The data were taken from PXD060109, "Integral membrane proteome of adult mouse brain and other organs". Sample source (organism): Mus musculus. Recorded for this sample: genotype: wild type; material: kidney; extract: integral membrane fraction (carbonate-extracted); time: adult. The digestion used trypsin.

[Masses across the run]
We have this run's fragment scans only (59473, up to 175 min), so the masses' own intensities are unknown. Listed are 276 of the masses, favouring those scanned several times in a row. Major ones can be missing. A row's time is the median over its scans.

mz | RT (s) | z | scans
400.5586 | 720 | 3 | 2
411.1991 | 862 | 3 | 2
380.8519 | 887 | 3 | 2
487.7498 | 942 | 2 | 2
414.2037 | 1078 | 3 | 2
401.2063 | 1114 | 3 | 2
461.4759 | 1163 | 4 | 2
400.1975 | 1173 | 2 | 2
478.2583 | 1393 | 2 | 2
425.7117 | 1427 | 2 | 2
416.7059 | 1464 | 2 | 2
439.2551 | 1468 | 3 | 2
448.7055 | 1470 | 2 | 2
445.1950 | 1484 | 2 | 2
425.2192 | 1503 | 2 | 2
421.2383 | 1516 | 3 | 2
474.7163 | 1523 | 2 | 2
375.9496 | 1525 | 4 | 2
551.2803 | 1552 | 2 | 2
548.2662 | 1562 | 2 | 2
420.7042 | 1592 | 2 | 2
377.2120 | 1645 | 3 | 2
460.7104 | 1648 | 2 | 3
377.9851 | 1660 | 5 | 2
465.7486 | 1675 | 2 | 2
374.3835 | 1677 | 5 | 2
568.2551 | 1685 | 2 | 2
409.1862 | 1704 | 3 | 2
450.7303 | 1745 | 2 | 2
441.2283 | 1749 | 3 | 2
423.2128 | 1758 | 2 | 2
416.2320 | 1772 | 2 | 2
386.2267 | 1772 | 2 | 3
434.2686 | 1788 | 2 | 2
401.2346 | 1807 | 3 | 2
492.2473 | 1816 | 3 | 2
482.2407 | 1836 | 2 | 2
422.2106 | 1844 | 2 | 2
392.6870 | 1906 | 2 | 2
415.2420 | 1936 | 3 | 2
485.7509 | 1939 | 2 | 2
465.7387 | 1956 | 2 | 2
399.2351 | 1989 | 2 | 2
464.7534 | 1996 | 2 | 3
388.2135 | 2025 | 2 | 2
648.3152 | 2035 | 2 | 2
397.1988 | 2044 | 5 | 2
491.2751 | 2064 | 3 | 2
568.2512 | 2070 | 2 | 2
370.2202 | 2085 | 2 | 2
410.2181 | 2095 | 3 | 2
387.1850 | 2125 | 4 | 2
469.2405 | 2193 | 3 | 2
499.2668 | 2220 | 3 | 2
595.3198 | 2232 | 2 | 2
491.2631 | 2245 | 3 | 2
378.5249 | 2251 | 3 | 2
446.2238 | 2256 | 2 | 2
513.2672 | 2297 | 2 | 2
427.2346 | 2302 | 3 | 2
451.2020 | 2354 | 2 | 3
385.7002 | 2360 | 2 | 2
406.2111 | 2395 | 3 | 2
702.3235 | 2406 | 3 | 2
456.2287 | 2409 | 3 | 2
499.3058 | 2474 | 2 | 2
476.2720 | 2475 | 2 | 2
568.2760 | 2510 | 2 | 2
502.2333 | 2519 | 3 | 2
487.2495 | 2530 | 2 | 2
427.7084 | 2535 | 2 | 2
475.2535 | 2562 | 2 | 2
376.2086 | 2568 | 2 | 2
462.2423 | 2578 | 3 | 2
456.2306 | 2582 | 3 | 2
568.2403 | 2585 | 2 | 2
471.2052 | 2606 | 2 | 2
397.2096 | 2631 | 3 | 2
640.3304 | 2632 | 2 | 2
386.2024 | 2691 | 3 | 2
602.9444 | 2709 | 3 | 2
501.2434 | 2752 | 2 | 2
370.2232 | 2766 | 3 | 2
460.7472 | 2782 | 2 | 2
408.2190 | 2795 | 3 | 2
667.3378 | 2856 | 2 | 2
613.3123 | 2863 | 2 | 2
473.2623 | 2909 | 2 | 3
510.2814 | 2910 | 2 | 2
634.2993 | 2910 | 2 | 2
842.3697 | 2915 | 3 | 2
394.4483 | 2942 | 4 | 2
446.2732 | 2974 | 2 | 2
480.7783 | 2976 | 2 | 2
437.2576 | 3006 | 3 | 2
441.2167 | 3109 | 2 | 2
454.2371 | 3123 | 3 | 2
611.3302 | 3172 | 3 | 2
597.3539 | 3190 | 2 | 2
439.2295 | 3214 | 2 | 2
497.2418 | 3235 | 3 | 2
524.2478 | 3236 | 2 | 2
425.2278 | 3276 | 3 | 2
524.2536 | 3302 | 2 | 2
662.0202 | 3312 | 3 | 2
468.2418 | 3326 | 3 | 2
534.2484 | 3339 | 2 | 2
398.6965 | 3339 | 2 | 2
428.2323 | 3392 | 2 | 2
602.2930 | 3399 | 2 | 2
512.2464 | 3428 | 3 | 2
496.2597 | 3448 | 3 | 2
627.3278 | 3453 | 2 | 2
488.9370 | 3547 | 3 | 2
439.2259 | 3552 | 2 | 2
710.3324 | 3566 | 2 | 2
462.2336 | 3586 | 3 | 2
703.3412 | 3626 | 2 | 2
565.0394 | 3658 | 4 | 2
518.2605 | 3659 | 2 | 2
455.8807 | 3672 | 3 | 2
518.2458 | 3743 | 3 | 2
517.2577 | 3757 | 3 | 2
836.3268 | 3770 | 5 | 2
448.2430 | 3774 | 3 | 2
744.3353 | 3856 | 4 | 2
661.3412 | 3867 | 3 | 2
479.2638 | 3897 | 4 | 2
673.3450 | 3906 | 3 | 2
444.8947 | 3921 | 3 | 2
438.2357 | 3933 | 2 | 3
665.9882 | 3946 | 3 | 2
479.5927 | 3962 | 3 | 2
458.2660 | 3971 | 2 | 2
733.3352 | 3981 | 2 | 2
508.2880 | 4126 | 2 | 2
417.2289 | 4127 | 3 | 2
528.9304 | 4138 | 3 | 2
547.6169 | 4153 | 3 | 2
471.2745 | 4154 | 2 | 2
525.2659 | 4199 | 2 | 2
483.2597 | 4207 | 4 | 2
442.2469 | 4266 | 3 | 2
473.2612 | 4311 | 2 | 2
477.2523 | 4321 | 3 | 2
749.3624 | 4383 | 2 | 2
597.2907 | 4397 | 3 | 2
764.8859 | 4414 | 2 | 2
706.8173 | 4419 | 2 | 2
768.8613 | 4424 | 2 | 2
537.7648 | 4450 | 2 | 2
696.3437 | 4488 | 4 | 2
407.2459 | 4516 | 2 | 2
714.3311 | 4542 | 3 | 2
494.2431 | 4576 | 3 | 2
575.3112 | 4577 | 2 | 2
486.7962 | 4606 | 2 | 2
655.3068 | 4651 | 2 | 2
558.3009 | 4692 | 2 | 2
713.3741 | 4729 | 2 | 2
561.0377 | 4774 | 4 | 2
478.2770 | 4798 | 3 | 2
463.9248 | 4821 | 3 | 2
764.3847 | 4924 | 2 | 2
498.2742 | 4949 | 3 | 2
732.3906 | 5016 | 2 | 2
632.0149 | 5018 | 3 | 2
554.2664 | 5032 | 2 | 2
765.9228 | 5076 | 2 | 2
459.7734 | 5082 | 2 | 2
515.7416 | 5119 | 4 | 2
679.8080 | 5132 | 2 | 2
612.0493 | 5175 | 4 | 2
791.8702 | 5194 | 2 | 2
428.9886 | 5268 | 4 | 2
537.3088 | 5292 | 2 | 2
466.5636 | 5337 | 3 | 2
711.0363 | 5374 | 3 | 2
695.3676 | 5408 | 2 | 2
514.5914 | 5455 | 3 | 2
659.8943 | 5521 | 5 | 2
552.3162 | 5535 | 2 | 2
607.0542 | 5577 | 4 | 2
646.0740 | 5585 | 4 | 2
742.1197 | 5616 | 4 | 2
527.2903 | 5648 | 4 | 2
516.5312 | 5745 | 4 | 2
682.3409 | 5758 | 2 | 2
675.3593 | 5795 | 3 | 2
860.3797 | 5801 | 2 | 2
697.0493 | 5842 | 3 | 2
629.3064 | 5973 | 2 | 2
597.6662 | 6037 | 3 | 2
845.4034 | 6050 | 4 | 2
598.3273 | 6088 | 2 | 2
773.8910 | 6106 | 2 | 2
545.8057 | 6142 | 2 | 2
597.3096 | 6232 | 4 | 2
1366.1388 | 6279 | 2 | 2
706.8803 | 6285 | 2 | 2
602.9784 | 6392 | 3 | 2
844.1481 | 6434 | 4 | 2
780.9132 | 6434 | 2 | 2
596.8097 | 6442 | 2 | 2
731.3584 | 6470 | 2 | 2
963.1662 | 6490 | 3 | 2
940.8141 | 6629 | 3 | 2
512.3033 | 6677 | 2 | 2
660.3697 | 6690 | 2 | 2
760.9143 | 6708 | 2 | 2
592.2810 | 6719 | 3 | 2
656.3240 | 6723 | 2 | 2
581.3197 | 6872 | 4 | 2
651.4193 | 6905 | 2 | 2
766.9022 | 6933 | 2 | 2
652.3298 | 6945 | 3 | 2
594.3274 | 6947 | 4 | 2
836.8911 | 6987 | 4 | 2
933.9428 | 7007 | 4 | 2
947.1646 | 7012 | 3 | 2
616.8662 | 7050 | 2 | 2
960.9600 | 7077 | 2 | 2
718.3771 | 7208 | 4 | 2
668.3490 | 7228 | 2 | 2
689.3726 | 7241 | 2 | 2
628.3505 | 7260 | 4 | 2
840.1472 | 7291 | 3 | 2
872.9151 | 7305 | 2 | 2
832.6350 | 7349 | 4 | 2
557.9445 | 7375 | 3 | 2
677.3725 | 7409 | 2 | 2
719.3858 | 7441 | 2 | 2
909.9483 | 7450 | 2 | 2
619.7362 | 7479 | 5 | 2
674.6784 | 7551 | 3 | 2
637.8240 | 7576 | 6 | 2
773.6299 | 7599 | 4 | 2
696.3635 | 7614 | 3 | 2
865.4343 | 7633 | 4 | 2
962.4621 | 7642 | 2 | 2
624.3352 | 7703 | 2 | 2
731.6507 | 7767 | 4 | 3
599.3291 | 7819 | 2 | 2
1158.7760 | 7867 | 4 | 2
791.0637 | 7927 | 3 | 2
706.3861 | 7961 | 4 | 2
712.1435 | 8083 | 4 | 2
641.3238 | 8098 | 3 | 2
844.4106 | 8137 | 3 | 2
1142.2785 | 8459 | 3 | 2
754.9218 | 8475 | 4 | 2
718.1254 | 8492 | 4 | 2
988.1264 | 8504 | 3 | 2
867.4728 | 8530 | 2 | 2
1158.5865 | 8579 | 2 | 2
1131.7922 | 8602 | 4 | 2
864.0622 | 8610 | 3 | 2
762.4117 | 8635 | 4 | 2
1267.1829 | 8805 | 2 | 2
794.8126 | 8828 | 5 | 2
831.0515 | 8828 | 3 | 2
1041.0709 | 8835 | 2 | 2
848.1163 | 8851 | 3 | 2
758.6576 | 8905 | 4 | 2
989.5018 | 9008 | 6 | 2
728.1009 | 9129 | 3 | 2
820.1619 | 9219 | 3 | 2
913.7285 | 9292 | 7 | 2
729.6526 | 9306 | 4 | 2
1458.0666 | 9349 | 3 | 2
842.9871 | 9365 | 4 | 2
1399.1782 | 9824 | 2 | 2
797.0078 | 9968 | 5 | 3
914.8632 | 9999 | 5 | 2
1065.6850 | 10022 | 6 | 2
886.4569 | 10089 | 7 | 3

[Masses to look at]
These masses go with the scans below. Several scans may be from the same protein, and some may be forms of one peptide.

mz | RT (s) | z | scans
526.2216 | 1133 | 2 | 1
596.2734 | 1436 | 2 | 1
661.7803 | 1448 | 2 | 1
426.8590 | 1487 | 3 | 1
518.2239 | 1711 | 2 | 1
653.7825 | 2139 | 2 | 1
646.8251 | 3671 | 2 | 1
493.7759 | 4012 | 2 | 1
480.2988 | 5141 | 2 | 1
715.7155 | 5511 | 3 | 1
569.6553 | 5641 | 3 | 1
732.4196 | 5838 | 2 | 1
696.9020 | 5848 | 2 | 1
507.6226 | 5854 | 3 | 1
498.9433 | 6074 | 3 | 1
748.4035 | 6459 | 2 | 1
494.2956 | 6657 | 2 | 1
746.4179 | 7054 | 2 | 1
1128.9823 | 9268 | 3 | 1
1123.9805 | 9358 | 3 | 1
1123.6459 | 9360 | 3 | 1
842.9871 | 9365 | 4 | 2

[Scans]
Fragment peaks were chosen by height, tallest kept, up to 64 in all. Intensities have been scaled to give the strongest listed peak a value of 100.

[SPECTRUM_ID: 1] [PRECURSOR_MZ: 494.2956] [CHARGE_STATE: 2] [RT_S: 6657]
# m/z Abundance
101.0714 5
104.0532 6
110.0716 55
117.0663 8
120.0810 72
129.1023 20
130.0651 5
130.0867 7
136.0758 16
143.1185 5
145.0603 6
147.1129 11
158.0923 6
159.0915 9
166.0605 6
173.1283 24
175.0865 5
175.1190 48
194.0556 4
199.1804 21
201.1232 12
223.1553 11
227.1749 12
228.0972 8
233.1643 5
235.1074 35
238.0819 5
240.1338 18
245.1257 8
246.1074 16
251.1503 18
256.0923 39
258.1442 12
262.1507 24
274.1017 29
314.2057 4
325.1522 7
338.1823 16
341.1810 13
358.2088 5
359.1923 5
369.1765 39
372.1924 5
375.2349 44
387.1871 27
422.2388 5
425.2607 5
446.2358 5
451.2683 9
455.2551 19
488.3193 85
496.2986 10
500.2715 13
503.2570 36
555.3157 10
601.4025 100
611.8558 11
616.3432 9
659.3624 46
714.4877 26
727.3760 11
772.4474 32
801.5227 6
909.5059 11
Possible peptides:
- [+27.9949]-TGSLLLISR [90%]
Matched peaks:
117.07,int(GS-CO)
145.06,int(GS)
158.09,y1-NH3
173.13,int(SL-CO)
175.12,y1
199.18,int(LL-CO)
201.12,int(SL)
227.17,int(LL)
240.13,int(GSL-H2O)
245.13,y2-NH3
246.11,a3
256.09,b3-H2O
258.14,int(GSL)
262.15,y2
274.10,b3
314.21,int(SLL)
358.21,y3-NH3
359.19,a4
369.18,b4-H2O
375.23,y3
387.19,b4
488.32,y4
500.27,b5
601.40,y5
714.49,y6
801.52,y7

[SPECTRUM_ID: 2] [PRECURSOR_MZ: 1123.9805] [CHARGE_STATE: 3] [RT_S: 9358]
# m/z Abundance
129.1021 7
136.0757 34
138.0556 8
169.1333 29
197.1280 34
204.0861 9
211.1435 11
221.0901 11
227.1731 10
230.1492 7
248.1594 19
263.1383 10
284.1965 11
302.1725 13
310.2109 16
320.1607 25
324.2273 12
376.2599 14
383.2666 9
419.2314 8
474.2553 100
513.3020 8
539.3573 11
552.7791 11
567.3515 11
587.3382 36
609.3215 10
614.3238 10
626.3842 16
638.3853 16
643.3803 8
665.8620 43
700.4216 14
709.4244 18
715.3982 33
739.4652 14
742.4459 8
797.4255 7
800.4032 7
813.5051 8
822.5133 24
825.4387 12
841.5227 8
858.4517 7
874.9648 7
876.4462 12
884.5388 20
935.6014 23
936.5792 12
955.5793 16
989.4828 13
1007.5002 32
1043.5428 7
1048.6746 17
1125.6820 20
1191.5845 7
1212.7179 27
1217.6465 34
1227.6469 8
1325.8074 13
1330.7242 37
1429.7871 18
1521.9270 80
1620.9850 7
Possible peptides:
- LLGVYGSWMPLLVYGVVPVLSGLAALLLPETK isolated at M+1 [99%]
Matched peaks:
129.10,y1-H2O
136.08,imm Y
169.13,int(VP-CO)
197.13,int(VP)
211.14,int(PL)
221.09,int(YG)
227.17,b2
230.15,y2-H2O
248.16,y2
263.14,int(VY)
284.20,b3
310.21,int(PVL)
320.16,int(GVY)
324.23,int(PLL)
383.27,b4
474.26,y4
567.35,int(PVLSGL)
587.34,y5
643.38,int(PLLVYG)
700.42,y6
813.51,y7
858.45,b8-H2O
884.54,y8
955.58,y9
989.48,b9-H2O
1007.50,b9
1125.68,y11
1212.72,y12
1217.65,b11
1325.81,y13
1330.72,b12
1429.79,b13
1521.93,y15
1620.99,y16

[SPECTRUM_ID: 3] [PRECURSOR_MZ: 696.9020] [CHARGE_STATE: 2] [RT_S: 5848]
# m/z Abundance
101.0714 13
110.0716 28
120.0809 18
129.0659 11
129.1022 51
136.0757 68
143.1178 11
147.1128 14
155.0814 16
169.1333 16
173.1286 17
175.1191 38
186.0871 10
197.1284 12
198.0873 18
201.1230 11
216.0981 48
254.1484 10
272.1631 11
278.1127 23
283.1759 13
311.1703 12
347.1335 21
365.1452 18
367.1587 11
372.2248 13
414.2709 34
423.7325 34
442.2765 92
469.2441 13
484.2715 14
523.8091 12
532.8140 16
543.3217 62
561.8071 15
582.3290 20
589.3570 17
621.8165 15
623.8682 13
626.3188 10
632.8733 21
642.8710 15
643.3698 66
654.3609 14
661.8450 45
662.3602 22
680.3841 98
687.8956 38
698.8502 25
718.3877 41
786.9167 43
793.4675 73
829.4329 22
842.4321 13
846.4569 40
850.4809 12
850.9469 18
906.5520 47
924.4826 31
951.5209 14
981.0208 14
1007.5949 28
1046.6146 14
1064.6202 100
Possible peptides:
- GASLGTLLHTPGLR [99%]
Matched peaks:
101.07,a2
110.07,imm H
129.07,b2
155.08,int(PG)
173.13,int(SL-CO)
175.12,y1
198.09,b3-H2O
201.12,int(SL)
216.10,b3
254.15,int(ASL-H2O)
272.16,int(ASL)
311.17,b4-H2O
442.28,y4
469.24,b6-H2O
523.81,y10-H2O^2
532.81,y10^2
543.32,y5
582.33,b7-H2O
589.36,y11^2
623.87,y12-H2O^2
632.87,y12^2
680.38,y6
687.90,parent-H2O^2
793.47,y7
850.48,b9
906.55,y8
951.52,b10
1007.59,y9
1046.61,y10-H2O
1064.62,y10

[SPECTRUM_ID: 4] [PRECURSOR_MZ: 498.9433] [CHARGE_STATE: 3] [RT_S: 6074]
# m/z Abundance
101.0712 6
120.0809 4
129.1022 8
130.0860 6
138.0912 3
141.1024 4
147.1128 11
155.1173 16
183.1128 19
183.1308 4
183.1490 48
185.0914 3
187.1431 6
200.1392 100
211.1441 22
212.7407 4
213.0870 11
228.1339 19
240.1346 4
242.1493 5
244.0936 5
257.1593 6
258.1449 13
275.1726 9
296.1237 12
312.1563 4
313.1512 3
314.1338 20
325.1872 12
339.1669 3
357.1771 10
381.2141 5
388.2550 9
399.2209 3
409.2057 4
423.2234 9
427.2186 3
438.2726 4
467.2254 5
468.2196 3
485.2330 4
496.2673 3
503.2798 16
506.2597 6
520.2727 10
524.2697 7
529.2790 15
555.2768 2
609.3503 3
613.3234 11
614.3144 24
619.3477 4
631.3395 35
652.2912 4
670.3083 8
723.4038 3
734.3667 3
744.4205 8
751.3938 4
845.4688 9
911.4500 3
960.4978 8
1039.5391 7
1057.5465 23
Possible peptides:
- NLPLPDTIQDIQK [99%]
Matched peaks:
101.07,imm Q
129.10,y1-H2O
130.09,y1-NH3
138.09,y2^2
147.11,y1
183.15,int(LP-CO)
185.09,int(PD-CO)
200.14,a2
211.14,int(LP)
213.09,int(PD)
228.13,b2
242.15,int(IQ)
244.09,int(QD)
257.16,y2-H2O
258.14,y2-NH3
275.17,y2
296.12,int(PDT-H2O)
314.13,int(PDT)
325.19,b3
357.18,int(IQD)
388.26,y3
423.22,int(PLPD)
427.22,int(LPDT)
438.27,b4
485.23,int(QDIQ)
503.28,y4
520.27,y9-H2O^2
524.27,int(PLPDT)
529.28,y9^2
555.28,int(PDTIQ)
613.32,y5-H2O
614.31,y5-NH3
631.34,y5
723.40,a7
734.37,b7-NH3
744.42,y6
751.39,b7
845.47,y7
960.50,y8
1039.54,y9-H2O
1057.55,y9

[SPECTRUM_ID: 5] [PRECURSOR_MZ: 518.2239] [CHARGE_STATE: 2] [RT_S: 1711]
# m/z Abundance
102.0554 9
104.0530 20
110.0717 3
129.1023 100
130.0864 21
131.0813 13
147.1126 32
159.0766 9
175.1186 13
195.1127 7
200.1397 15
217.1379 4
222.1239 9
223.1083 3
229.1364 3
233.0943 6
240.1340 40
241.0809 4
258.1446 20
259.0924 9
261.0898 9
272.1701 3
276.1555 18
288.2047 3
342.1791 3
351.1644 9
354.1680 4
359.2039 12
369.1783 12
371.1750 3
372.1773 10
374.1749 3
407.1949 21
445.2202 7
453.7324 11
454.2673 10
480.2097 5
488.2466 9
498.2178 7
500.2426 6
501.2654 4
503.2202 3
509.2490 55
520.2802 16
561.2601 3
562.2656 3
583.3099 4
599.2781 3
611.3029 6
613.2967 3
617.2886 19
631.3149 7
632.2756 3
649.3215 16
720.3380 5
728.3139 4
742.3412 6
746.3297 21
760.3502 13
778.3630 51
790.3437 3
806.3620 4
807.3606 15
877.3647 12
Possible peptides:
- SAMEEEPSR [99%]
Matched peaks:
102.06,imm E
104.05,imm M
131.08,a2
159.08,b2
175.12,y1
342.18,y3-NH3
359.20,y3
488.25,y4
599.28,y5-H2O
617.29,y5
728.31,y6-H2O
746.33,y6
877.36,y7

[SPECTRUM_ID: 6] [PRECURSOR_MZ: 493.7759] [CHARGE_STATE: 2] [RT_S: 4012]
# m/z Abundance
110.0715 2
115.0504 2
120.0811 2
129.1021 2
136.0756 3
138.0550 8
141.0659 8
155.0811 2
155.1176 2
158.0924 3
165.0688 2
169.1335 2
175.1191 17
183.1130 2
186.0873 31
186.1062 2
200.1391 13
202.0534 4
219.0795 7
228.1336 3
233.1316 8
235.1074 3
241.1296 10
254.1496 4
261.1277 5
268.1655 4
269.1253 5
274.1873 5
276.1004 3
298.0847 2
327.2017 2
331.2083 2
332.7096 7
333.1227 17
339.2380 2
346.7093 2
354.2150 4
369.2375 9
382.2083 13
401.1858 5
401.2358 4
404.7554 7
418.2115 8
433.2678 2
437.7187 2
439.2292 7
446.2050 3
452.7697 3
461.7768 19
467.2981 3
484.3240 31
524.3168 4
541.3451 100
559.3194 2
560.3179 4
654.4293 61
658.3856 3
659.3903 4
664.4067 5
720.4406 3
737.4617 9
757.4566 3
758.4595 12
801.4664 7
Possible peptides:
- GGAM[+15.9949]LGPLVR [99%]
Matched peaks:
115.05,b2
155.08,int(GP)
158.09,a3
175.12,y1
186.09,b3
219.08,int(AM[+15.9949])
233.13,int(M[+15.9949]L-CO)
261.13,int(M[+15.9949]L)
268.17,int(LGP)
269.13,b4-CH4SO
274.19,y2
276.10,int(GAM[+15.9949])
333.12,b4
369.24,y7-CH4SO^2
382.21,b5-CH4SO
401.24,y7^2
418.21,a5
439.23,b6-CH4SO
446.21,b5
461.78,parent-CH4SO^2
467.30,y4-NH3
484.32,y4
524.32,y5-NH3
541.35,y5
654.43,y6
737.46,y7-CH4SO
801.47,y7

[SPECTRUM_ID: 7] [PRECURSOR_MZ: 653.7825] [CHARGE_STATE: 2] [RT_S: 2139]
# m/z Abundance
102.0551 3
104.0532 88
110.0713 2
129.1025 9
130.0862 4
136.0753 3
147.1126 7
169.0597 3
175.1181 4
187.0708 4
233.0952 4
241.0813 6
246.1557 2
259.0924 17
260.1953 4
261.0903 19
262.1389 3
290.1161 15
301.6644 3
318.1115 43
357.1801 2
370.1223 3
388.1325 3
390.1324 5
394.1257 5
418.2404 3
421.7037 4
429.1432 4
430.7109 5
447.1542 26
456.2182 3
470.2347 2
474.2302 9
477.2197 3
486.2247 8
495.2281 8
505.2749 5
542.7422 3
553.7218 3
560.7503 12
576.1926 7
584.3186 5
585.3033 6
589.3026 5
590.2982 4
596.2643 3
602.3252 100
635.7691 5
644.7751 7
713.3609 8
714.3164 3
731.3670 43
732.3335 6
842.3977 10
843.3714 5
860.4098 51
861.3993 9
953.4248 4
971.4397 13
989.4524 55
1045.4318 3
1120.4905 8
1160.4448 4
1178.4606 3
Possible peptides:
- [+27.9949]-SAMEEEPSRDK [90%]
Matched peaks:
102.06,imm E
104.05,imm M
129.10,y1-H2O
130.09,y1-NH3
147.11,y1
169.06,b2-H2O
187.07,b2
233.10,int(ME-CO)
241.08,int(EE-H2O)
259.09,int(EE)
261.09,int(ME)
262.14,y2
290.12,a3
301.66,y5^2
318.11,b3
357.18,y6-H2O^2
370.12,int(EEE-H2O)
388.13,int(EEE)
390.13,int(MEE)
418.24,y3
421.70,y7-H2O^2
429.14,b4-H2O
430.71,y7^2
447.15,b4
456.22,int(PSRD)
470.23,int(EPSR)
486.22,y8-H2O^2
495.23,y8^2
505.27,y4
560.75,y9^2
576.19,b5
584.32,y5-H2O
585.30,y5-NH3
596.26,y10^2
602.33,y5
644.78,parent-H2O^2
713.36,y6-H2O
731.37,y6
842.40,y7-H2O
860.41,y7
971.44,y8-H2O
989.45,y8
1045.43,b9
1120.49,y9
1160.44,b10

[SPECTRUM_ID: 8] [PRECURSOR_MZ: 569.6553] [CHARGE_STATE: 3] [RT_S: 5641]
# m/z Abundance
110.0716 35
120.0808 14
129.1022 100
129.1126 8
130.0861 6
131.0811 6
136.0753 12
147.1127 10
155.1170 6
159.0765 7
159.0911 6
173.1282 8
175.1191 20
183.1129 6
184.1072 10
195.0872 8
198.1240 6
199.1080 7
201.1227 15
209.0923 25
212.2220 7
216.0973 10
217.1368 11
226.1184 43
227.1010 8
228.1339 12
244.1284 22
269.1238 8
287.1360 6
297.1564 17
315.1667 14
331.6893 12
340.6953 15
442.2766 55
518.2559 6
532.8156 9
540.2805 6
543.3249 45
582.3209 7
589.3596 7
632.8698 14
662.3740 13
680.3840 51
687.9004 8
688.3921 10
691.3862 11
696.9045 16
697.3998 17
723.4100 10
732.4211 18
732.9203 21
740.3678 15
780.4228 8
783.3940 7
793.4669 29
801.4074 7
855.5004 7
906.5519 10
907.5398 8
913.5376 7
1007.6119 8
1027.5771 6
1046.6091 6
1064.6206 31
Against scan 3, this peptide measures about 314.15 Da heavier. Recurring here: scan 3's y5, y6, y7, y8, y10, y10^2, y11^2 and y12^2.
Possible peptides:
- DKAGASLGTLLHTPGLR [99%]
Matched peaks:
110.07,imm H
129.11,imm R
131.08,int(AS-CO)
159.08,int(AS)
173.13,int(SL-CO)
175.12,y1
183.11,int(SL-H2O)
199.11,int(TP)
201.12,int(SL)
216.10,int(GAS)
226.12,b2-H2O
227.10,b2-NH3
244.13,b2
287.14,int(AGAS)
297.16,b3-H2O
315.17,b3
331.69,y6-H2O^2
340.70,y6^2
442.28,y4
532.82,y10^2
543.32,y5
589.36,y11^2
632.87,y12^2
662.37,y6-H2O
680.38,y6
687.90,y14-H2O^2
688.39,y14-NH3^2
696.90,y14^2
697.40,y14^2 isotope
723.41,y15-H2O^2
732.42,y15^2
732.92,y15^2 isotope
783.39,b9-H2O
793.47,y7
801.41,b9
906.55,y8
1027.58,b11
1046.61,y10-H2O
1064.62,y10

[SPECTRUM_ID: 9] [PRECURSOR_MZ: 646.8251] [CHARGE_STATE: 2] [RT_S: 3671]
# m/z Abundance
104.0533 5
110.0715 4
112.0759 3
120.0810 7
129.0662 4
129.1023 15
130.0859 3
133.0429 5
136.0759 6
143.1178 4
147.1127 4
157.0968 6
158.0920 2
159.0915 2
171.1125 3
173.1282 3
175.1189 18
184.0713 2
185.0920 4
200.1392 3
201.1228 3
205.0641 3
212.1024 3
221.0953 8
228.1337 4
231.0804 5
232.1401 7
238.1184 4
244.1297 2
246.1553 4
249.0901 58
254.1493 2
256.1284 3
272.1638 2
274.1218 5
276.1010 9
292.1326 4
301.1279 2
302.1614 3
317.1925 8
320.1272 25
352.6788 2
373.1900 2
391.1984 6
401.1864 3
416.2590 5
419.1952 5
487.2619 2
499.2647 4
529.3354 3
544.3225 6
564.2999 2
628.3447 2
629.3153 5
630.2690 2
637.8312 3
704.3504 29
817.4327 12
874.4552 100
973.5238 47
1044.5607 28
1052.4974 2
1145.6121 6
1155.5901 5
Possible peptides:
- M[+15.9949]TAVGLC[+57.0215]QVAAR [99%]
Matched peaks:
104.05,imm M
129.10,int(VG-CO)
133.04,imm C(cam)
143.12,int(AV-CO)
157.10,int(VG)
158.09,y1-NH3
171.11,int(AV)
175.12,y1
185.09,b2-CH4SO
200.14,int(QV-CO)
221.10,a2
228.13,int(QV)
231.08,b2-H2O
246.16,y2
249.09,b2
256.13,b3-CH4SO
274.12,int(LC[+57.0215])
292.13,a3
317.19,y3
320.13,b3
352.68,y6^2
391.20,a4
401.19,b4-H2O
416.26,y4
419.20,b4
487.26,y9^2
544.32,y5
564.30,y11-H2O^2
704.35,y6
817.43,y7
874.46,y8
973.52,y9
1044.56,y10
1145.61,y11

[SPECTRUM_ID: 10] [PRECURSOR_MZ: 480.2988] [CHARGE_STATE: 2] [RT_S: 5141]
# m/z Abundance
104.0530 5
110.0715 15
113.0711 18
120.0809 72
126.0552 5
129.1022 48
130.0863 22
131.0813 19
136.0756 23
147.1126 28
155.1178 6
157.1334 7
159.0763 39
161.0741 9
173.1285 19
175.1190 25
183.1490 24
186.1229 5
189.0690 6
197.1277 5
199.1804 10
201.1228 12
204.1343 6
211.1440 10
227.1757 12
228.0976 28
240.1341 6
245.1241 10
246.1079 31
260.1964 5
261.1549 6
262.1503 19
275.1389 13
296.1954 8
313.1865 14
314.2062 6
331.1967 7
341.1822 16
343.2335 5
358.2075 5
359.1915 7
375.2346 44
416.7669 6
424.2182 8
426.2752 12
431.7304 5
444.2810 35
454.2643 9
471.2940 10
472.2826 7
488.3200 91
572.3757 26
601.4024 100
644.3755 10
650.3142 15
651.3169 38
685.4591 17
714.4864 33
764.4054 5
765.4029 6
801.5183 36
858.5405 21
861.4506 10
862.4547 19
Against scan 1, the neutral mass is about 27.99 Da lighter. Recurring here: scan 1's y1, y2, y3, y4, y5, y6 and y7. Moved by the same mass: that scan's b3 to 246.11, b4 to 359.19.
Possible peptides:
- TGSLLLISR [99%]
Matched peaks:
131.08,a2
159.08,b2
173.13,int(SL-CO)
175.12,y1
199.18,int(LL-CO)
201.12,int(SL)
227.18,int(LL)
228.10,b3-H2O
245.12,y2-NH3
246.11,b3
262.15,y2
296.20,int(SLL-H2O)
314.21,int(SLL)
331.20,a4
341.18,b4-H2O
358.21,y3-NH3
359.19,b4
375.23,y3
454.26,b5-H2O
471.29,parent-H2O^2
488.32,y4
601.40,y5
714.49,y6
801.52,y7
858.54,y8

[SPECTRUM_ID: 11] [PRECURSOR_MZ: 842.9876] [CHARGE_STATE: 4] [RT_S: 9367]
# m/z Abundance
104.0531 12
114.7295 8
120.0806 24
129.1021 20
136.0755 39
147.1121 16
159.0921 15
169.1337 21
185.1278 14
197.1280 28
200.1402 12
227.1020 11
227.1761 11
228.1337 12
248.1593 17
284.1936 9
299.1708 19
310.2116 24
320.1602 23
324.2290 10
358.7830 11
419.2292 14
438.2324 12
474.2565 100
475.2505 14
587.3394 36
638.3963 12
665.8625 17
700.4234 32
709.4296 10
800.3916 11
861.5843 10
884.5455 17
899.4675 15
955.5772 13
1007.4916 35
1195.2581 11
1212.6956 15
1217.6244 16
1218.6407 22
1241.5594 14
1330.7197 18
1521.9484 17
Possible peptides:
- LLGVYGSWMPLLVYGVVPVLSGLAALLLPETK [90%]
Matched peaks:
104.05,imm M
129.10,y1-H2O
136.08,imm Y
147.11,y1
159.09,imm W
169.13,int(VP-CO)
185.13,int(LA)
197.13,int(VP)
227.10,int(PE)
227.18,b2
248.16,y2
284.19,b3
310.21,int(PVL)
320.16,int(GVY)
324.23,int(PLL)
419.23,int(VYGV)
474.26,y4
587.34,y5
700.42,y6
884.55,y8
955.58,y9
1007.49,b9
1217.62,b11
1330.72,b12
1521.95,y15

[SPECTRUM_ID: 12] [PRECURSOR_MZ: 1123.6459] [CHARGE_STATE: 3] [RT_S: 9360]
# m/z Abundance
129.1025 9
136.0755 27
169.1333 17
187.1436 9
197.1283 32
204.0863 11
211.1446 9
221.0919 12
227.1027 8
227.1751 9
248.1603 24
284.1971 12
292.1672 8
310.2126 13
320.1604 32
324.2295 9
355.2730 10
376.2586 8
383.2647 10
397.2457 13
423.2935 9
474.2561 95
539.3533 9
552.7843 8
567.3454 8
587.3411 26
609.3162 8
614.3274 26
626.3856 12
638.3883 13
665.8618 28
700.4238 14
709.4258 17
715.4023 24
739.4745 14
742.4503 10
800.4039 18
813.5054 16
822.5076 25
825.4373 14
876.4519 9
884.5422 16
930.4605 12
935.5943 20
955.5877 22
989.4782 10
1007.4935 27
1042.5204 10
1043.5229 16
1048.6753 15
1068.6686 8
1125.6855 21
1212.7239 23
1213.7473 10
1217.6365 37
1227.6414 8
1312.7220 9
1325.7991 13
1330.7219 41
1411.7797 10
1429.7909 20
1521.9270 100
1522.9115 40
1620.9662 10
The same neutral mass as scan 11, in a different charge state and at about the same time. The peaks in common include scan 11's b12, y2, y4, y5, y6, y8, y9 and y15.
Possible peptides:
- LLGVYGSWMPLLVYGVVPVLSGLAALLLPETK [99%]
Matched peaks:
129.10,y1-H2O
136.08,imm Y
169.13,int(VP-CO)
197.13,int(VP)
211.14,int(PL)
221.09,int(YG)
227.10,int(PE)
227.18,b2
248.16,y2
284.20,b3
310.21,int(PVL)
320.16,int(GVY)
324.23,int(PLL)
355.27,a4
383.26,b4
397.25,int(PVLS)
423.29,int(PLLV)
474.26,y4
567.35,int(PVLSGL)
587.34,y5
700.42,y6
813.51,y7
876.45,b8
884.54,y8
955.59,y9
989.48,b9-H2O
1007.49,b9
1068.67,y10
1125.69,y11
1212.72,y12
1217.64,b11
1312.72,b12-H2O
1325.80,y13
1330.72,b12
1411.78,b13-H2O
1429.79,b13
1521.93,y15

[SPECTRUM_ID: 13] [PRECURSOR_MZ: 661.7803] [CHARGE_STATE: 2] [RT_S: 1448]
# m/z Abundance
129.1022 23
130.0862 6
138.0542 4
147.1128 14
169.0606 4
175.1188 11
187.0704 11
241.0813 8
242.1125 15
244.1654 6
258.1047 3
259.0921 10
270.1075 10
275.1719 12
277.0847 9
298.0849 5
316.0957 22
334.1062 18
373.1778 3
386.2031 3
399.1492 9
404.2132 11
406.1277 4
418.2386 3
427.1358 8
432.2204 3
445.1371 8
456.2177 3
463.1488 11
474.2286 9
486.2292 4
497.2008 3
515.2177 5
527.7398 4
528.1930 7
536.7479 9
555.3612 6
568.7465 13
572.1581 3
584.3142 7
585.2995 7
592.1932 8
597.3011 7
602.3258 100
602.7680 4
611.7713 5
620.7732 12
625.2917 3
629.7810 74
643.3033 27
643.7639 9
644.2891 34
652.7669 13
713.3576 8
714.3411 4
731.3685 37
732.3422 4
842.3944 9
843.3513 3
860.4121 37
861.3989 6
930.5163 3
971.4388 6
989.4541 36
Compared with scan 7, this peptide measures about 16.00 Da heavier. Shared peaks include that scan's b2, y1, y3, y5, y6, y7 and y8. Moved by the same mass, divided by the ion's charge: scan 7's b3 to 334.11, b4 to 463.15, b5 to 592.19, y9^2 to 568.75.
Possible peptides:
- [+27.9949]-SAM[+15.9949]EEEPSRDK [85%]
Matched peaks:
129.10,y1-H2O
130.09,y1-NH3
147.11,y1
169.06,b2-H2O
187.07,b2
241.08,int(EE-H2O)
259.09,int(EE)
270.11,b3-CH4SO
277.08,int(M[+15.9949]E)
316.10,b3-H2O
334.11,b3
399.15,b4-CH4SO
406.13,int(M[+15.9949]EE)
418.24,y3
445.14,b4-H2O
456.22,int(PSRD)
463.15,b4
486.23,y8-H2O^2
528.19,b5-CH4SO
536.75,y9-CH4SO^2
568.75,y9^2
584.31,y5-H2O
585.30,y5-NH3
592.19,b5
602.33,y5
629.78,parent-CH4SO^2
713.36,y6-H2O
714.34,y6-NH3
731.37,y6
842.39,y7-H2O
860.41,y7
971.44,y8-H2O
989.45,y8

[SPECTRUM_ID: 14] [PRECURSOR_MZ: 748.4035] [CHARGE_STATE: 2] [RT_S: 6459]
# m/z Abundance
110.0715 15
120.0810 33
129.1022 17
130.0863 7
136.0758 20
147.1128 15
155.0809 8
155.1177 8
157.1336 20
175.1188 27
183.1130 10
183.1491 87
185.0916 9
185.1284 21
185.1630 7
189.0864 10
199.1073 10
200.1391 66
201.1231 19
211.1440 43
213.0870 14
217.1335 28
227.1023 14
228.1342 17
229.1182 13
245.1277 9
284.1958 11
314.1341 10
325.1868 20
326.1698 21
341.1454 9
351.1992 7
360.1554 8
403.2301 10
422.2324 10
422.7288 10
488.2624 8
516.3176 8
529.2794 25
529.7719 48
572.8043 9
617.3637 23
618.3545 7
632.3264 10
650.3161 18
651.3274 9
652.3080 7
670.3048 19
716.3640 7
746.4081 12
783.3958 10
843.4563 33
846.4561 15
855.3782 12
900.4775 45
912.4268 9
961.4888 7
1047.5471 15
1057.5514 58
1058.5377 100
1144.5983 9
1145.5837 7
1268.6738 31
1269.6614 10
Compared with scan 4, this peptide measures about 0.98 Da heavier. The peaks in common include that scan's b2, b3 and y1. Shifted by that mass, divided by the ion's charge: that scan's y5 to 632.33, y7 to 846.46, y8 to 961.49, y9 to 1058.54, y9^2 to 529.77.
Possible peptides:
- NLPLPDTIQDIQ[+0.9840]K [55%]
- NLPLPDTIQ[+0.9840]DIQK [40%]
Matched peaks, assuming the first:
129.10,y1-H2O
130.09,y1-NH3
147.11,y1
200.14,a2
228.13,b2
314.13,int(PDT)
325.19,b3
326.17,int(LPD)
529.77,y9^2
632.33,y5
670.30,int(PDTIQD)
846.46,y7
961.49,y8
1058.54,y9
1268.67,y11

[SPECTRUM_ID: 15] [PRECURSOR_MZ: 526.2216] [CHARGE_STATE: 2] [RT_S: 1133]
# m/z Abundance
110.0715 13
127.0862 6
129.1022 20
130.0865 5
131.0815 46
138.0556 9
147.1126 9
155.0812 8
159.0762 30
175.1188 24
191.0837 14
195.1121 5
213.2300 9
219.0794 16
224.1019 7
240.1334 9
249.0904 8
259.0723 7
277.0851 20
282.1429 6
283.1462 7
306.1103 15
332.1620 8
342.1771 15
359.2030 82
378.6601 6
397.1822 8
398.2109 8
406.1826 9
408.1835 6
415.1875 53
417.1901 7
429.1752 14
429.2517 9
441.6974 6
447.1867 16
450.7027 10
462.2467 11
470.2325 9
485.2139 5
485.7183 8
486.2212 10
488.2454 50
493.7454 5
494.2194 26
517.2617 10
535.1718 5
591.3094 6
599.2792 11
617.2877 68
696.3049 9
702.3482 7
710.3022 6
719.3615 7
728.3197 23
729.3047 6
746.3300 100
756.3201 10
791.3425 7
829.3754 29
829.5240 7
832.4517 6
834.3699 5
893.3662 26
Relative to scan 5, the neutral mass is about 16.00 Da heavier. Recurring here: that scan's b2, y1, y3, y4, y5 and y6. Moved by the same mass: scan 5's y7 to 893.37.
Possible peptides:
- SAM[+15.9949]EEEPSR [99%]
Matched peaks:
131.08,a2
159.08,b2
175.12,y1
191.08,int(AM[+15.9949]-CO)
219.08,int(AM[+15.9949])
249.09,int(M[+15.9949]E-CO)
259.07,int(M[+15.9949]E-H2O)
277.09,int(M[+15.9949]E)
306.11,b3
342.18,y3-NH3
359.20,y3
415.19,y7-CH4SO^2
447.19,y7^2
470.23,y4-H2O
488.25,y4
494.22,parent-CH4SO^2
535.17,int(M[+15.9949]EEE)
599.28,y5-H2O
617.29,y5
728.32,y6-H2O
729.30,y6-NH3
746.33,y6
893.37,y7

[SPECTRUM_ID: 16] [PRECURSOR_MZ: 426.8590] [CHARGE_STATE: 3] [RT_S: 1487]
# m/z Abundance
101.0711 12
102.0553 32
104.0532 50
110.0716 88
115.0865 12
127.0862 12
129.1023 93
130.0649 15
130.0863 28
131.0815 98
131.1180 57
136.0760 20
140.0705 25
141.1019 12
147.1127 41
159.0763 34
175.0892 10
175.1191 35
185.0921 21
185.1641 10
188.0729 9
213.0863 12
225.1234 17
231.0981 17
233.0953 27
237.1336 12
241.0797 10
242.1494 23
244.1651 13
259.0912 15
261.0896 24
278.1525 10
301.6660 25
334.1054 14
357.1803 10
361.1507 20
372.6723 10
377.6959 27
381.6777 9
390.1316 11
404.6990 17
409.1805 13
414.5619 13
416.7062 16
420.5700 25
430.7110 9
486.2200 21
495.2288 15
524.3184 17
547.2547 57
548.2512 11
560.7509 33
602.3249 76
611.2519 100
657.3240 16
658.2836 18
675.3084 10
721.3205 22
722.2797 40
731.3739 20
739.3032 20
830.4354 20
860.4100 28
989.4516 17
Relative to scan 7, the neutral mass is about 28.00 Da lighter. The peaks in common include that scan's y5, y5^2, y6, y7, y7^2, y8, y8^2 and y9^2. Moved by the same mass: that scan's b2 to 159.08.
Possible peptides:
- SAMEEEPSRDK [99%]
Matched peaks:
102.06,imm E
104.05,imm M
129.10,y1-H2O
130.09,y1-NH3
131.08,a2
147.11,y1
159.08,b2
301.67,y5^2
357.18,y6-H2O^2
390.13,int(MEE)
430.71,y7^2
486.22,y8-H2O^2
495.23,y8^2
560.75,y9^2
602.32,y5
731.37,y6
860.41,y7
989.45,y8

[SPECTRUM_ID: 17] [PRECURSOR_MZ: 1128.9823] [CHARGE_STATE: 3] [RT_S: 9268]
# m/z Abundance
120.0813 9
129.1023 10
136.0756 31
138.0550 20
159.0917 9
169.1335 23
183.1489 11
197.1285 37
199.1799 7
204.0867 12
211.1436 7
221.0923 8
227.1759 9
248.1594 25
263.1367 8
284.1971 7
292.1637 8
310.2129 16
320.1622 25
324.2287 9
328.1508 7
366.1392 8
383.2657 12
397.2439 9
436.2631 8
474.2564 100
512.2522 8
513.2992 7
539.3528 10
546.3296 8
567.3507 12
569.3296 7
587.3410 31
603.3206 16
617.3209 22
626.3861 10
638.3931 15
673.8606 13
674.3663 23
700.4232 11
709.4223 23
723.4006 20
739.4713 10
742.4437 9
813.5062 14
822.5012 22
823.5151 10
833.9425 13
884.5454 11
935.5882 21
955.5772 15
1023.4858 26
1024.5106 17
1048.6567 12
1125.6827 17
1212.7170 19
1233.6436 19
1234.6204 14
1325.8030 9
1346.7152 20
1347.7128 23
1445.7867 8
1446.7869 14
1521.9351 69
Relative to scan 11, this peptide measures about 16.00 Da heavier. The peaks in common include scan 11's b3, y2, y4, y5, y6, y8, y9 and y15. Shifted by that mass: scan 11's b9 to 1023.49, b11 to 1233.64, b12 to 1346.72.
Possible peptides:
- LLGVYGSWM[+15.9949]PLLVYGVVPVLSGLAALLLPETK [99%]
Matched peaks:
129.10,y1-H2O
136.08,imm Y
159.09,imm W
169.13,int(VP-CO)
183.15,int(PL-CO)
197.13,int(VP)
199.18,a2
211.14,int(PL)
221.09,int(YG)
227.18,b2
248.16,y2
263.14,int(VY)
284.20,b3
310.21,int(PVL)
320.16,int(GVY)
324.23,int(PLL)
328.15,int(PET)
383.27,b4
397.24,int(PVLS)
474.26,y4
546.33,b5
567.35,int(PVLSGL)
569.33,y5-H2O
587.34,y5
700.42,y6
813.51,y7
884.55,y8
955.58,y9
1023.49,b9
1125.68,y11
1212.72,y12
1233.64,b11
1325.80,y13
1346.72,b12
1347.71,b12 isotope
1445.79,b13
1446.79,b13 isotope
1521.94,y15

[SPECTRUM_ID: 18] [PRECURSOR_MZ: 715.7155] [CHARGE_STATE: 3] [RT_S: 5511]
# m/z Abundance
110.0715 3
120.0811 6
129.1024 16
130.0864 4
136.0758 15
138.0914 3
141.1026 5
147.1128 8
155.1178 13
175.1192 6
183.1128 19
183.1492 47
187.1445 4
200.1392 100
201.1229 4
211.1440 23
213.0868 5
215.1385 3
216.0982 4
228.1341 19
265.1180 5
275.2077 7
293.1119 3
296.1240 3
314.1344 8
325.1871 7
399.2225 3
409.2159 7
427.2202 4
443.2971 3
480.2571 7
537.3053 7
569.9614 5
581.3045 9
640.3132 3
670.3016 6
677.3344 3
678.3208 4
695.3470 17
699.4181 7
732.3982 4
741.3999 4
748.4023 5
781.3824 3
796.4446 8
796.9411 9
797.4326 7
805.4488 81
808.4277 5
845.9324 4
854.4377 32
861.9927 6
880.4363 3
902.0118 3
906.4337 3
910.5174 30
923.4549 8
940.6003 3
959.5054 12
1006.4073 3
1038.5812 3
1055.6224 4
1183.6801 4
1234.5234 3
Against scan 4, the neutral mass is about 650.32 Da heavier. The peaks in common include that scan's b2, b3 and y1. Moved by the same mass, divided by the ion's charge: scan 4's y9^2 to 854.44 (y14^2 here).
Possible peptides:
- NLPLPDTIQDIQKQS[+79.9663]VKK [95%]
Matched peaks:
129.10,y1-H2O
130.09,y1-NH3
147.11,y1
183.15,int(LP-CO)
187.14,int(TI-CO)
200.14,a2
211.14,int(LP)
213.09,int(PD)
215.14,int(TI)
228.13,b2
275.21,y2
296.12,int(PDT-H2O)
314.13,int(PDT)
325.19,b3
427.22,int(LPDT)
443.30,y4-H3PO4
670.30,int(PDTIQD)
748.40,y12^2
797.43,y6
805.45,y14-H3PO4^2
845.93,y14-NH3^2
854.44,y14^2
861.99,y15-H3PO4^2
910.52,y16-H3PO4^2
940.60,y8-H3PO4
959.51,y16^2
1055.62,y9-H3PO4
1183.68,y10-H3PO4

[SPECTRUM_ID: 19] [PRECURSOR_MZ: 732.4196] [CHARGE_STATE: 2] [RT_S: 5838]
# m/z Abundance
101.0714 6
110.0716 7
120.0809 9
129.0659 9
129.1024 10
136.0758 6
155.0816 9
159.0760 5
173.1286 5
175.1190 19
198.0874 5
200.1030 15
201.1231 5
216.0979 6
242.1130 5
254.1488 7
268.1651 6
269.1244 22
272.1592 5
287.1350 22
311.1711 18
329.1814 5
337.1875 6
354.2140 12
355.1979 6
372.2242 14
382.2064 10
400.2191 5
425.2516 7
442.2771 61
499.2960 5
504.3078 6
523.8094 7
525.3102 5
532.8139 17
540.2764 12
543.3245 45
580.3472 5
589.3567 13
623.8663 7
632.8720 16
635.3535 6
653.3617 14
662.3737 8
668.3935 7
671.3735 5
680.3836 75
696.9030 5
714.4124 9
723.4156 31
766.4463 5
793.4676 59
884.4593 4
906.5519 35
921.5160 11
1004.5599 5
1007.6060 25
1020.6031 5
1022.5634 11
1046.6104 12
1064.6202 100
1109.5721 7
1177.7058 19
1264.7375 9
Against scan 3, this peptide measures about 71.04 Da heavier. The peaks in common include that scan's y6, y7, y8, y9, y10, y10^2, y11^2 and y12^2. Moved by the same mass: scan 3's b2 to 200.10 (b3 here), b3 to 287.14 (b4 here), b9 to 921.52 (b10 here), b10 to 1022.56 (b11 here).
Possible peptides:
- AGASLGTLLHTPGLR [99%]
Matched peaks:
101.07,a2
110.07,imm H
129.07,b2
155.08,int(PG)
159.08,int(AS)
173.13,int(SL-CO)
175.12,y1
198.09,int(GAS-H2O)
200.10,b3
201.12,int(SL)
216.10,int(GAS)
254.15,int(ASL-H2O)
268.17,int(PGL)
269.12,b4-H2O
272.16,int(ASL)
287.14,b4
329.18,int(GASL)
372.22,a5
382.21,b5-H2O
400.22,b5
425.25,y4-NH3
442.28,y4
504.31,y9^2
523.81,y10-H2O^2
525.31,y5-H2O
532.81,y10^2
540.28,b7-H2O
543.32,y5
580.35,y11-H2O^2
589.36,y11^2
623.87,y12-H2O^2
632.87,y12^2
653.36,b8-H2O
662.37,y6-H2O
668.39,y13^2
671.37,b8
680.38,y6
696.90,y14^2
723.42,parent-H2O^2
766.45,b9-H2O
793.47,y7
906.55,y8
921.52,b10
1004.56,b11-H2O
1007.61,y9
1022.56,b11
1046.61,y10-H2O
1064.62,y10
1177.71,y11
1264.74,y12

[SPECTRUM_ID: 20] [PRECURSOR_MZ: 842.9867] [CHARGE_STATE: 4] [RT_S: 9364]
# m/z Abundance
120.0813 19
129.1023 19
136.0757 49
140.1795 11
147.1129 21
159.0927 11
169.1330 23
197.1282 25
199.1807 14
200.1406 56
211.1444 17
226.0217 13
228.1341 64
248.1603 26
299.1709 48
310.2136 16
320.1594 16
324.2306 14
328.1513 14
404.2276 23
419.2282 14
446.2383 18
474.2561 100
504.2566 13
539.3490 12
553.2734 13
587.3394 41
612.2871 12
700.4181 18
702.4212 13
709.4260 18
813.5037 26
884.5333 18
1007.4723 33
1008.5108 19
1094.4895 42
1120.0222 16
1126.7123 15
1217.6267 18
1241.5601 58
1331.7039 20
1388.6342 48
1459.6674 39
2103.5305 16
The same neutral mass as scan 12, in a different charge state and at about the same time. Recurring here: that scan's b11, y2, y4, y5, y6, y7 and y8.
Possible peptides:
- LLGVYGSWMPLLVYGVVPVLSGLAALLLPETK [90%]
Matched peaks:
129.10,y1-H2O
136.08,imm Y
147.11,y1
159.09,imm W
199.18,a2
248.16,y2
310.21,int(PVL)
320.16,int(GVY)
328.15,int(PET)
419.23,int(VYGV)
474.26,y4
587.34,y5
700.42,y6
813.50,y7
884.53,y8
1217.63,b11

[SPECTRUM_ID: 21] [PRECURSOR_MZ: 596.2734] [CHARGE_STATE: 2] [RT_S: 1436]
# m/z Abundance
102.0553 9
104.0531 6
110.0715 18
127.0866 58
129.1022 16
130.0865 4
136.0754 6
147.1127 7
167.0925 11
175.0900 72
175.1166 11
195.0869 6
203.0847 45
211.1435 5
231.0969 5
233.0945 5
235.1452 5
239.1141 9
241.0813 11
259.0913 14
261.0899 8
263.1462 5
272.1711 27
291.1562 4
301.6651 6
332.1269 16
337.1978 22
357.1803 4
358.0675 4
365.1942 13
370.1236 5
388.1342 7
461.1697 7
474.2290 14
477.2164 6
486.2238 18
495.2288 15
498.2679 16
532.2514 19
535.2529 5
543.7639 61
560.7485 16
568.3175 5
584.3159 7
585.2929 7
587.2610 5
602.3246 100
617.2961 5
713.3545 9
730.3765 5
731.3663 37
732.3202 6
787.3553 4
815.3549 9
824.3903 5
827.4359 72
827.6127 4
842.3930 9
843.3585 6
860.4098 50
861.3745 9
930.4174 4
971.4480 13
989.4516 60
Compared with scan 16, this peptide measures about 87.02 Da lighter. The peaks in common include scan 16's y1, y5, y5^2, y6, y7, y8, y8^2 and y9^2.
Possible peptides:
- AMEEEPSRDK [90%]
Matched peaks:
102.06,imm E
104.05,imm M
129.10,y1-H2O
130.09,y1-NH3
147.11,y1
175.09,a2
203.08,b2
231.10,int(EE-CO)
233.09,int(ME-CO)
241.08,int(EE-H2O)
259.09,int(EE)
261.09,int(ME)
301.67,y5^2
332.13,b3
357.18,y6-H2O^2
370.12,int(EEE-H2O)
388.13,int(EEE)
461.17,b4
486.22,y8-H2O^2
495.23,y8^2
560.75,y9^2
584.32,y5-H2O
585.29,y5-NH3
587.26,parent-H2O^2
602.32,y5
713.35,y6-H2O
731.37,y6
842.39,y7-H2O
860.41,y7
971.45,y8-H2O
989.45,y8

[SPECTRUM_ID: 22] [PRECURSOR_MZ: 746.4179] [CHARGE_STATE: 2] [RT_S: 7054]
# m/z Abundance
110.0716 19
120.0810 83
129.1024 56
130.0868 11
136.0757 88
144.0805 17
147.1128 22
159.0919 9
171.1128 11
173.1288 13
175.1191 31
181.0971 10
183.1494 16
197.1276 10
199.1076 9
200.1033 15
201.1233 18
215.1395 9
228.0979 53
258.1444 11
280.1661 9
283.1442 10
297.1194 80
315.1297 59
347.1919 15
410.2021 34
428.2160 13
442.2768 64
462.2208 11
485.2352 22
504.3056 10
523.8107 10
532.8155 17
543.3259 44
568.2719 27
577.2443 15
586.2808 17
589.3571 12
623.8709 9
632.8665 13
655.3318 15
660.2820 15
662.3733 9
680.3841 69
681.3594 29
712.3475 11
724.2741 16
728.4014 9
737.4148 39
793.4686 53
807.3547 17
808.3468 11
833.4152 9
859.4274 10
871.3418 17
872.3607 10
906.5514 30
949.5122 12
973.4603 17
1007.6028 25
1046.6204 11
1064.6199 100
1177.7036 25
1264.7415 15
Compared with scan 19, this peptide measures about 28.00 Da heavier. Shared peaks include scan 19's y9, y9^2, y10, y10^2, y11, y11^2, y12 and y12^2. Shifted by that mass: that scan's b3 to 228.10, b4 to 315.13, b5 to 428.22, b10 to 949.51.
Possible peptides:
- [+27.9949]-AGASLGTLLHTPGLR [90%]
Matched peaks:
110.07,imm H
171.11,int(LG)
173.13,int(SL-CO)
175.12,y1
181.10,int(TP-H2O)
197.13,int(TL-H2O)
199.11,int(TP)
200.10,a3
201.12,int(SL)
215.14,int(TL)
228.10,b3
258.14,int(SLG)
297.12,b4-H2O
315.13,b4
410.20,b5-H2O
428.22,b5
442.28,y4
485.24,b6
504.31,y9^2
523.81,y10-H2O^2
532.82,y10^2
543.33,y5
568.27,b7-H2O
586.28,b7
589.36,y11^2
623.87,y12-H2O^2
632.87,y12^2
662.37,y6-H2O
680.38,y6
681.36,b8-H2O
737.41,parent-H2O^2
793.47,y7
906.55,y8
949.51,b10
1007.60,y9
1046.62,y10-H2O
1064.62,y10
1177.70,y11
1264.74,y12

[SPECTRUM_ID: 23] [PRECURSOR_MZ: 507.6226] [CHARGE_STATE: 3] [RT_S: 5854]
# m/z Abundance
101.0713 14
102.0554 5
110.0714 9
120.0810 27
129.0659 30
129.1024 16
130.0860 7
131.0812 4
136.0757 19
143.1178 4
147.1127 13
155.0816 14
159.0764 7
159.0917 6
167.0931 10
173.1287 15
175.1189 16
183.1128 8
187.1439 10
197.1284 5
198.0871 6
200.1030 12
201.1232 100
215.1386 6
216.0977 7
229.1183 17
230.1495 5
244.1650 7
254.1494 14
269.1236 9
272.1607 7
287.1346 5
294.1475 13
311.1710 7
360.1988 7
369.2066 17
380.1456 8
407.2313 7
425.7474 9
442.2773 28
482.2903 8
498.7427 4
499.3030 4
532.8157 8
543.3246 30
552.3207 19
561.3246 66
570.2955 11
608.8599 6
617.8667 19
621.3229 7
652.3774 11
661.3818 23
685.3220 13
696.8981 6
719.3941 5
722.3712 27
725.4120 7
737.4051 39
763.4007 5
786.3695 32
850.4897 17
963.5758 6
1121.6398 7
Compared with scan 19, the neutral mass is about 57.02 Da heavier. Shared peaks include scan 19's b2, b3, b4, y1, y4 and y5. Shifted by that mass, divided by the ion's charge: scan 19's y6 to 737.41, y7 to 850.49, y8 to 963.58, y9^2 to 532.82, y10 to 1121.64.
Possible peptides:
- AGASLGTLLH[+57.0215]TPGLR [90%]
Matched peaks:
101.07,a2
110.07,imm H
129.07,b2
131.08,int(AS-CO)
155.08,int(PG)
159.08,int(AS)
173.13,int(SL-CO)
175.12,y1
183.11,int(SL-H2O)
187.14,int(TL-CO)
197.13,int(TL-H2O)
198.09,int(GAS-H2O)
200.10,b3
201.12,int(SL)
215.14,int(TL)
216.10,int(GAS)
254.15,int(ASL-H2O)
269.12,b4-H2O
272.16,int(ASL)
287.13,b4
360.20,y6-H2O^2
369.21,y6^2
425.75,y7^2
442.28,y4
482.29,y8^2
532.82,y9^2
543.32,y5
552.32,y10-H2O^2
561.32,y10^2
608.86,y11-H2O^2
617.87,y11^2
652.38,y12-H2O^2
661.38,y12^2
696.90,y13^2
719.39,y6-H2O
725.41,y14^2
737.41,y6
850.49,y7
963.58,y8
1121.64,y10

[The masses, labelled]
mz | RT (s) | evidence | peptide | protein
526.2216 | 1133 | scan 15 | SAM[+15.9949]EEEPSR | Slc22a12
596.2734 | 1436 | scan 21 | AMEEEPSRDK | Slc22a12
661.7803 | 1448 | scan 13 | [+27.9949]-SAM[+15.9949]EEEPSRDK | Slc22a12
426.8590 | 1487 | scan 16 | SAMEEEPSRDK | Slc22a12
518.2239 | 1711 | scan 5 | SAMEEEPSR | Slc22a12
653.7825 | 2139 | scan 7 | [+27.9949]-SAMEEEPSRDK | Slc22a12
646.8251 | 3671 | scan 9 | M[+15.9949]TAVGLC[+57.0215]QVAAR | Slc22a12
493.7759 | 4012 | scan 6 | GGAM[+15.9949]LGPLVR | Slc22a12
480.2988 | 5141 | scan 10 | TGSLLLISR | Slc22a12
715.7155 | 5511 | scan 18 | NLPLPDTIQDIQKQS[+79.9663]VKK | Slc22a12
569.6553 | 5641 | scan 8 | DKAGASLGTLLHTPGLR | Slc22a12
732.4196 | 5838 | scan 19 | AGASLGTLLHTPGLR | Slc22a12
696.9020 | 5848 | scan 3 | GASLGTLLHTPGLR | Slc22a12
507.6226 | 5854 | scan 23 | AGASLGTLLH[+57.0215]TPGLR | Slc22a12
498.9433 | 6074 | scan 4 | NLPLPDTIQDIQK | Slc22a12
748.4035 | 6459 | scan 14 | NLPLPDTIQDIQ[+0.9840]K (site uncertain) | Slc22a12
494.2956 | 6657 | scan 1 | [+27.9949]-TGSLLLISR | Slc22a12
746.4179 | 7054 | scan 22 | [+27.9949]-AGASLGTLLHTPGLR | Slc22a12
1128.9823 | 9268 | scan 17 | LLGVYGSWM[+15.9949]PLLVYGVVPVLSGLAALLLPETK | Slc22a12
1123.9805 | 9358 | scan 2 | LLGVYGSWMPLLVYGVVPVLSGLAALLLPETK isolated at M+1 | Slc22a12
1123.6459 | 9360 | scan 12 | LLGVYGSWMPLLVYGVVPVLSGLAALLLPETK | Slc22a12
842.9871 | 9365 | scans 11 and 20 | LLGVYGSWMPLLVYGVVPVLSGLAALLLPETK | Slc22a12

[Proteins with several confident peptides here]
- Scans 1, 2, 3, 4, 5, 6, 7, 8, 9, 10, 11, 12, 13, 14, 15, 16, 17, 18, 19, 20, 21, 22 and 23: 12 peptides of Solute carrier family 22 member 12 (Slc22a12, Q8CFZ5). These scans cover residues 322-347, 394-402 and 466-537 of its 553 residues.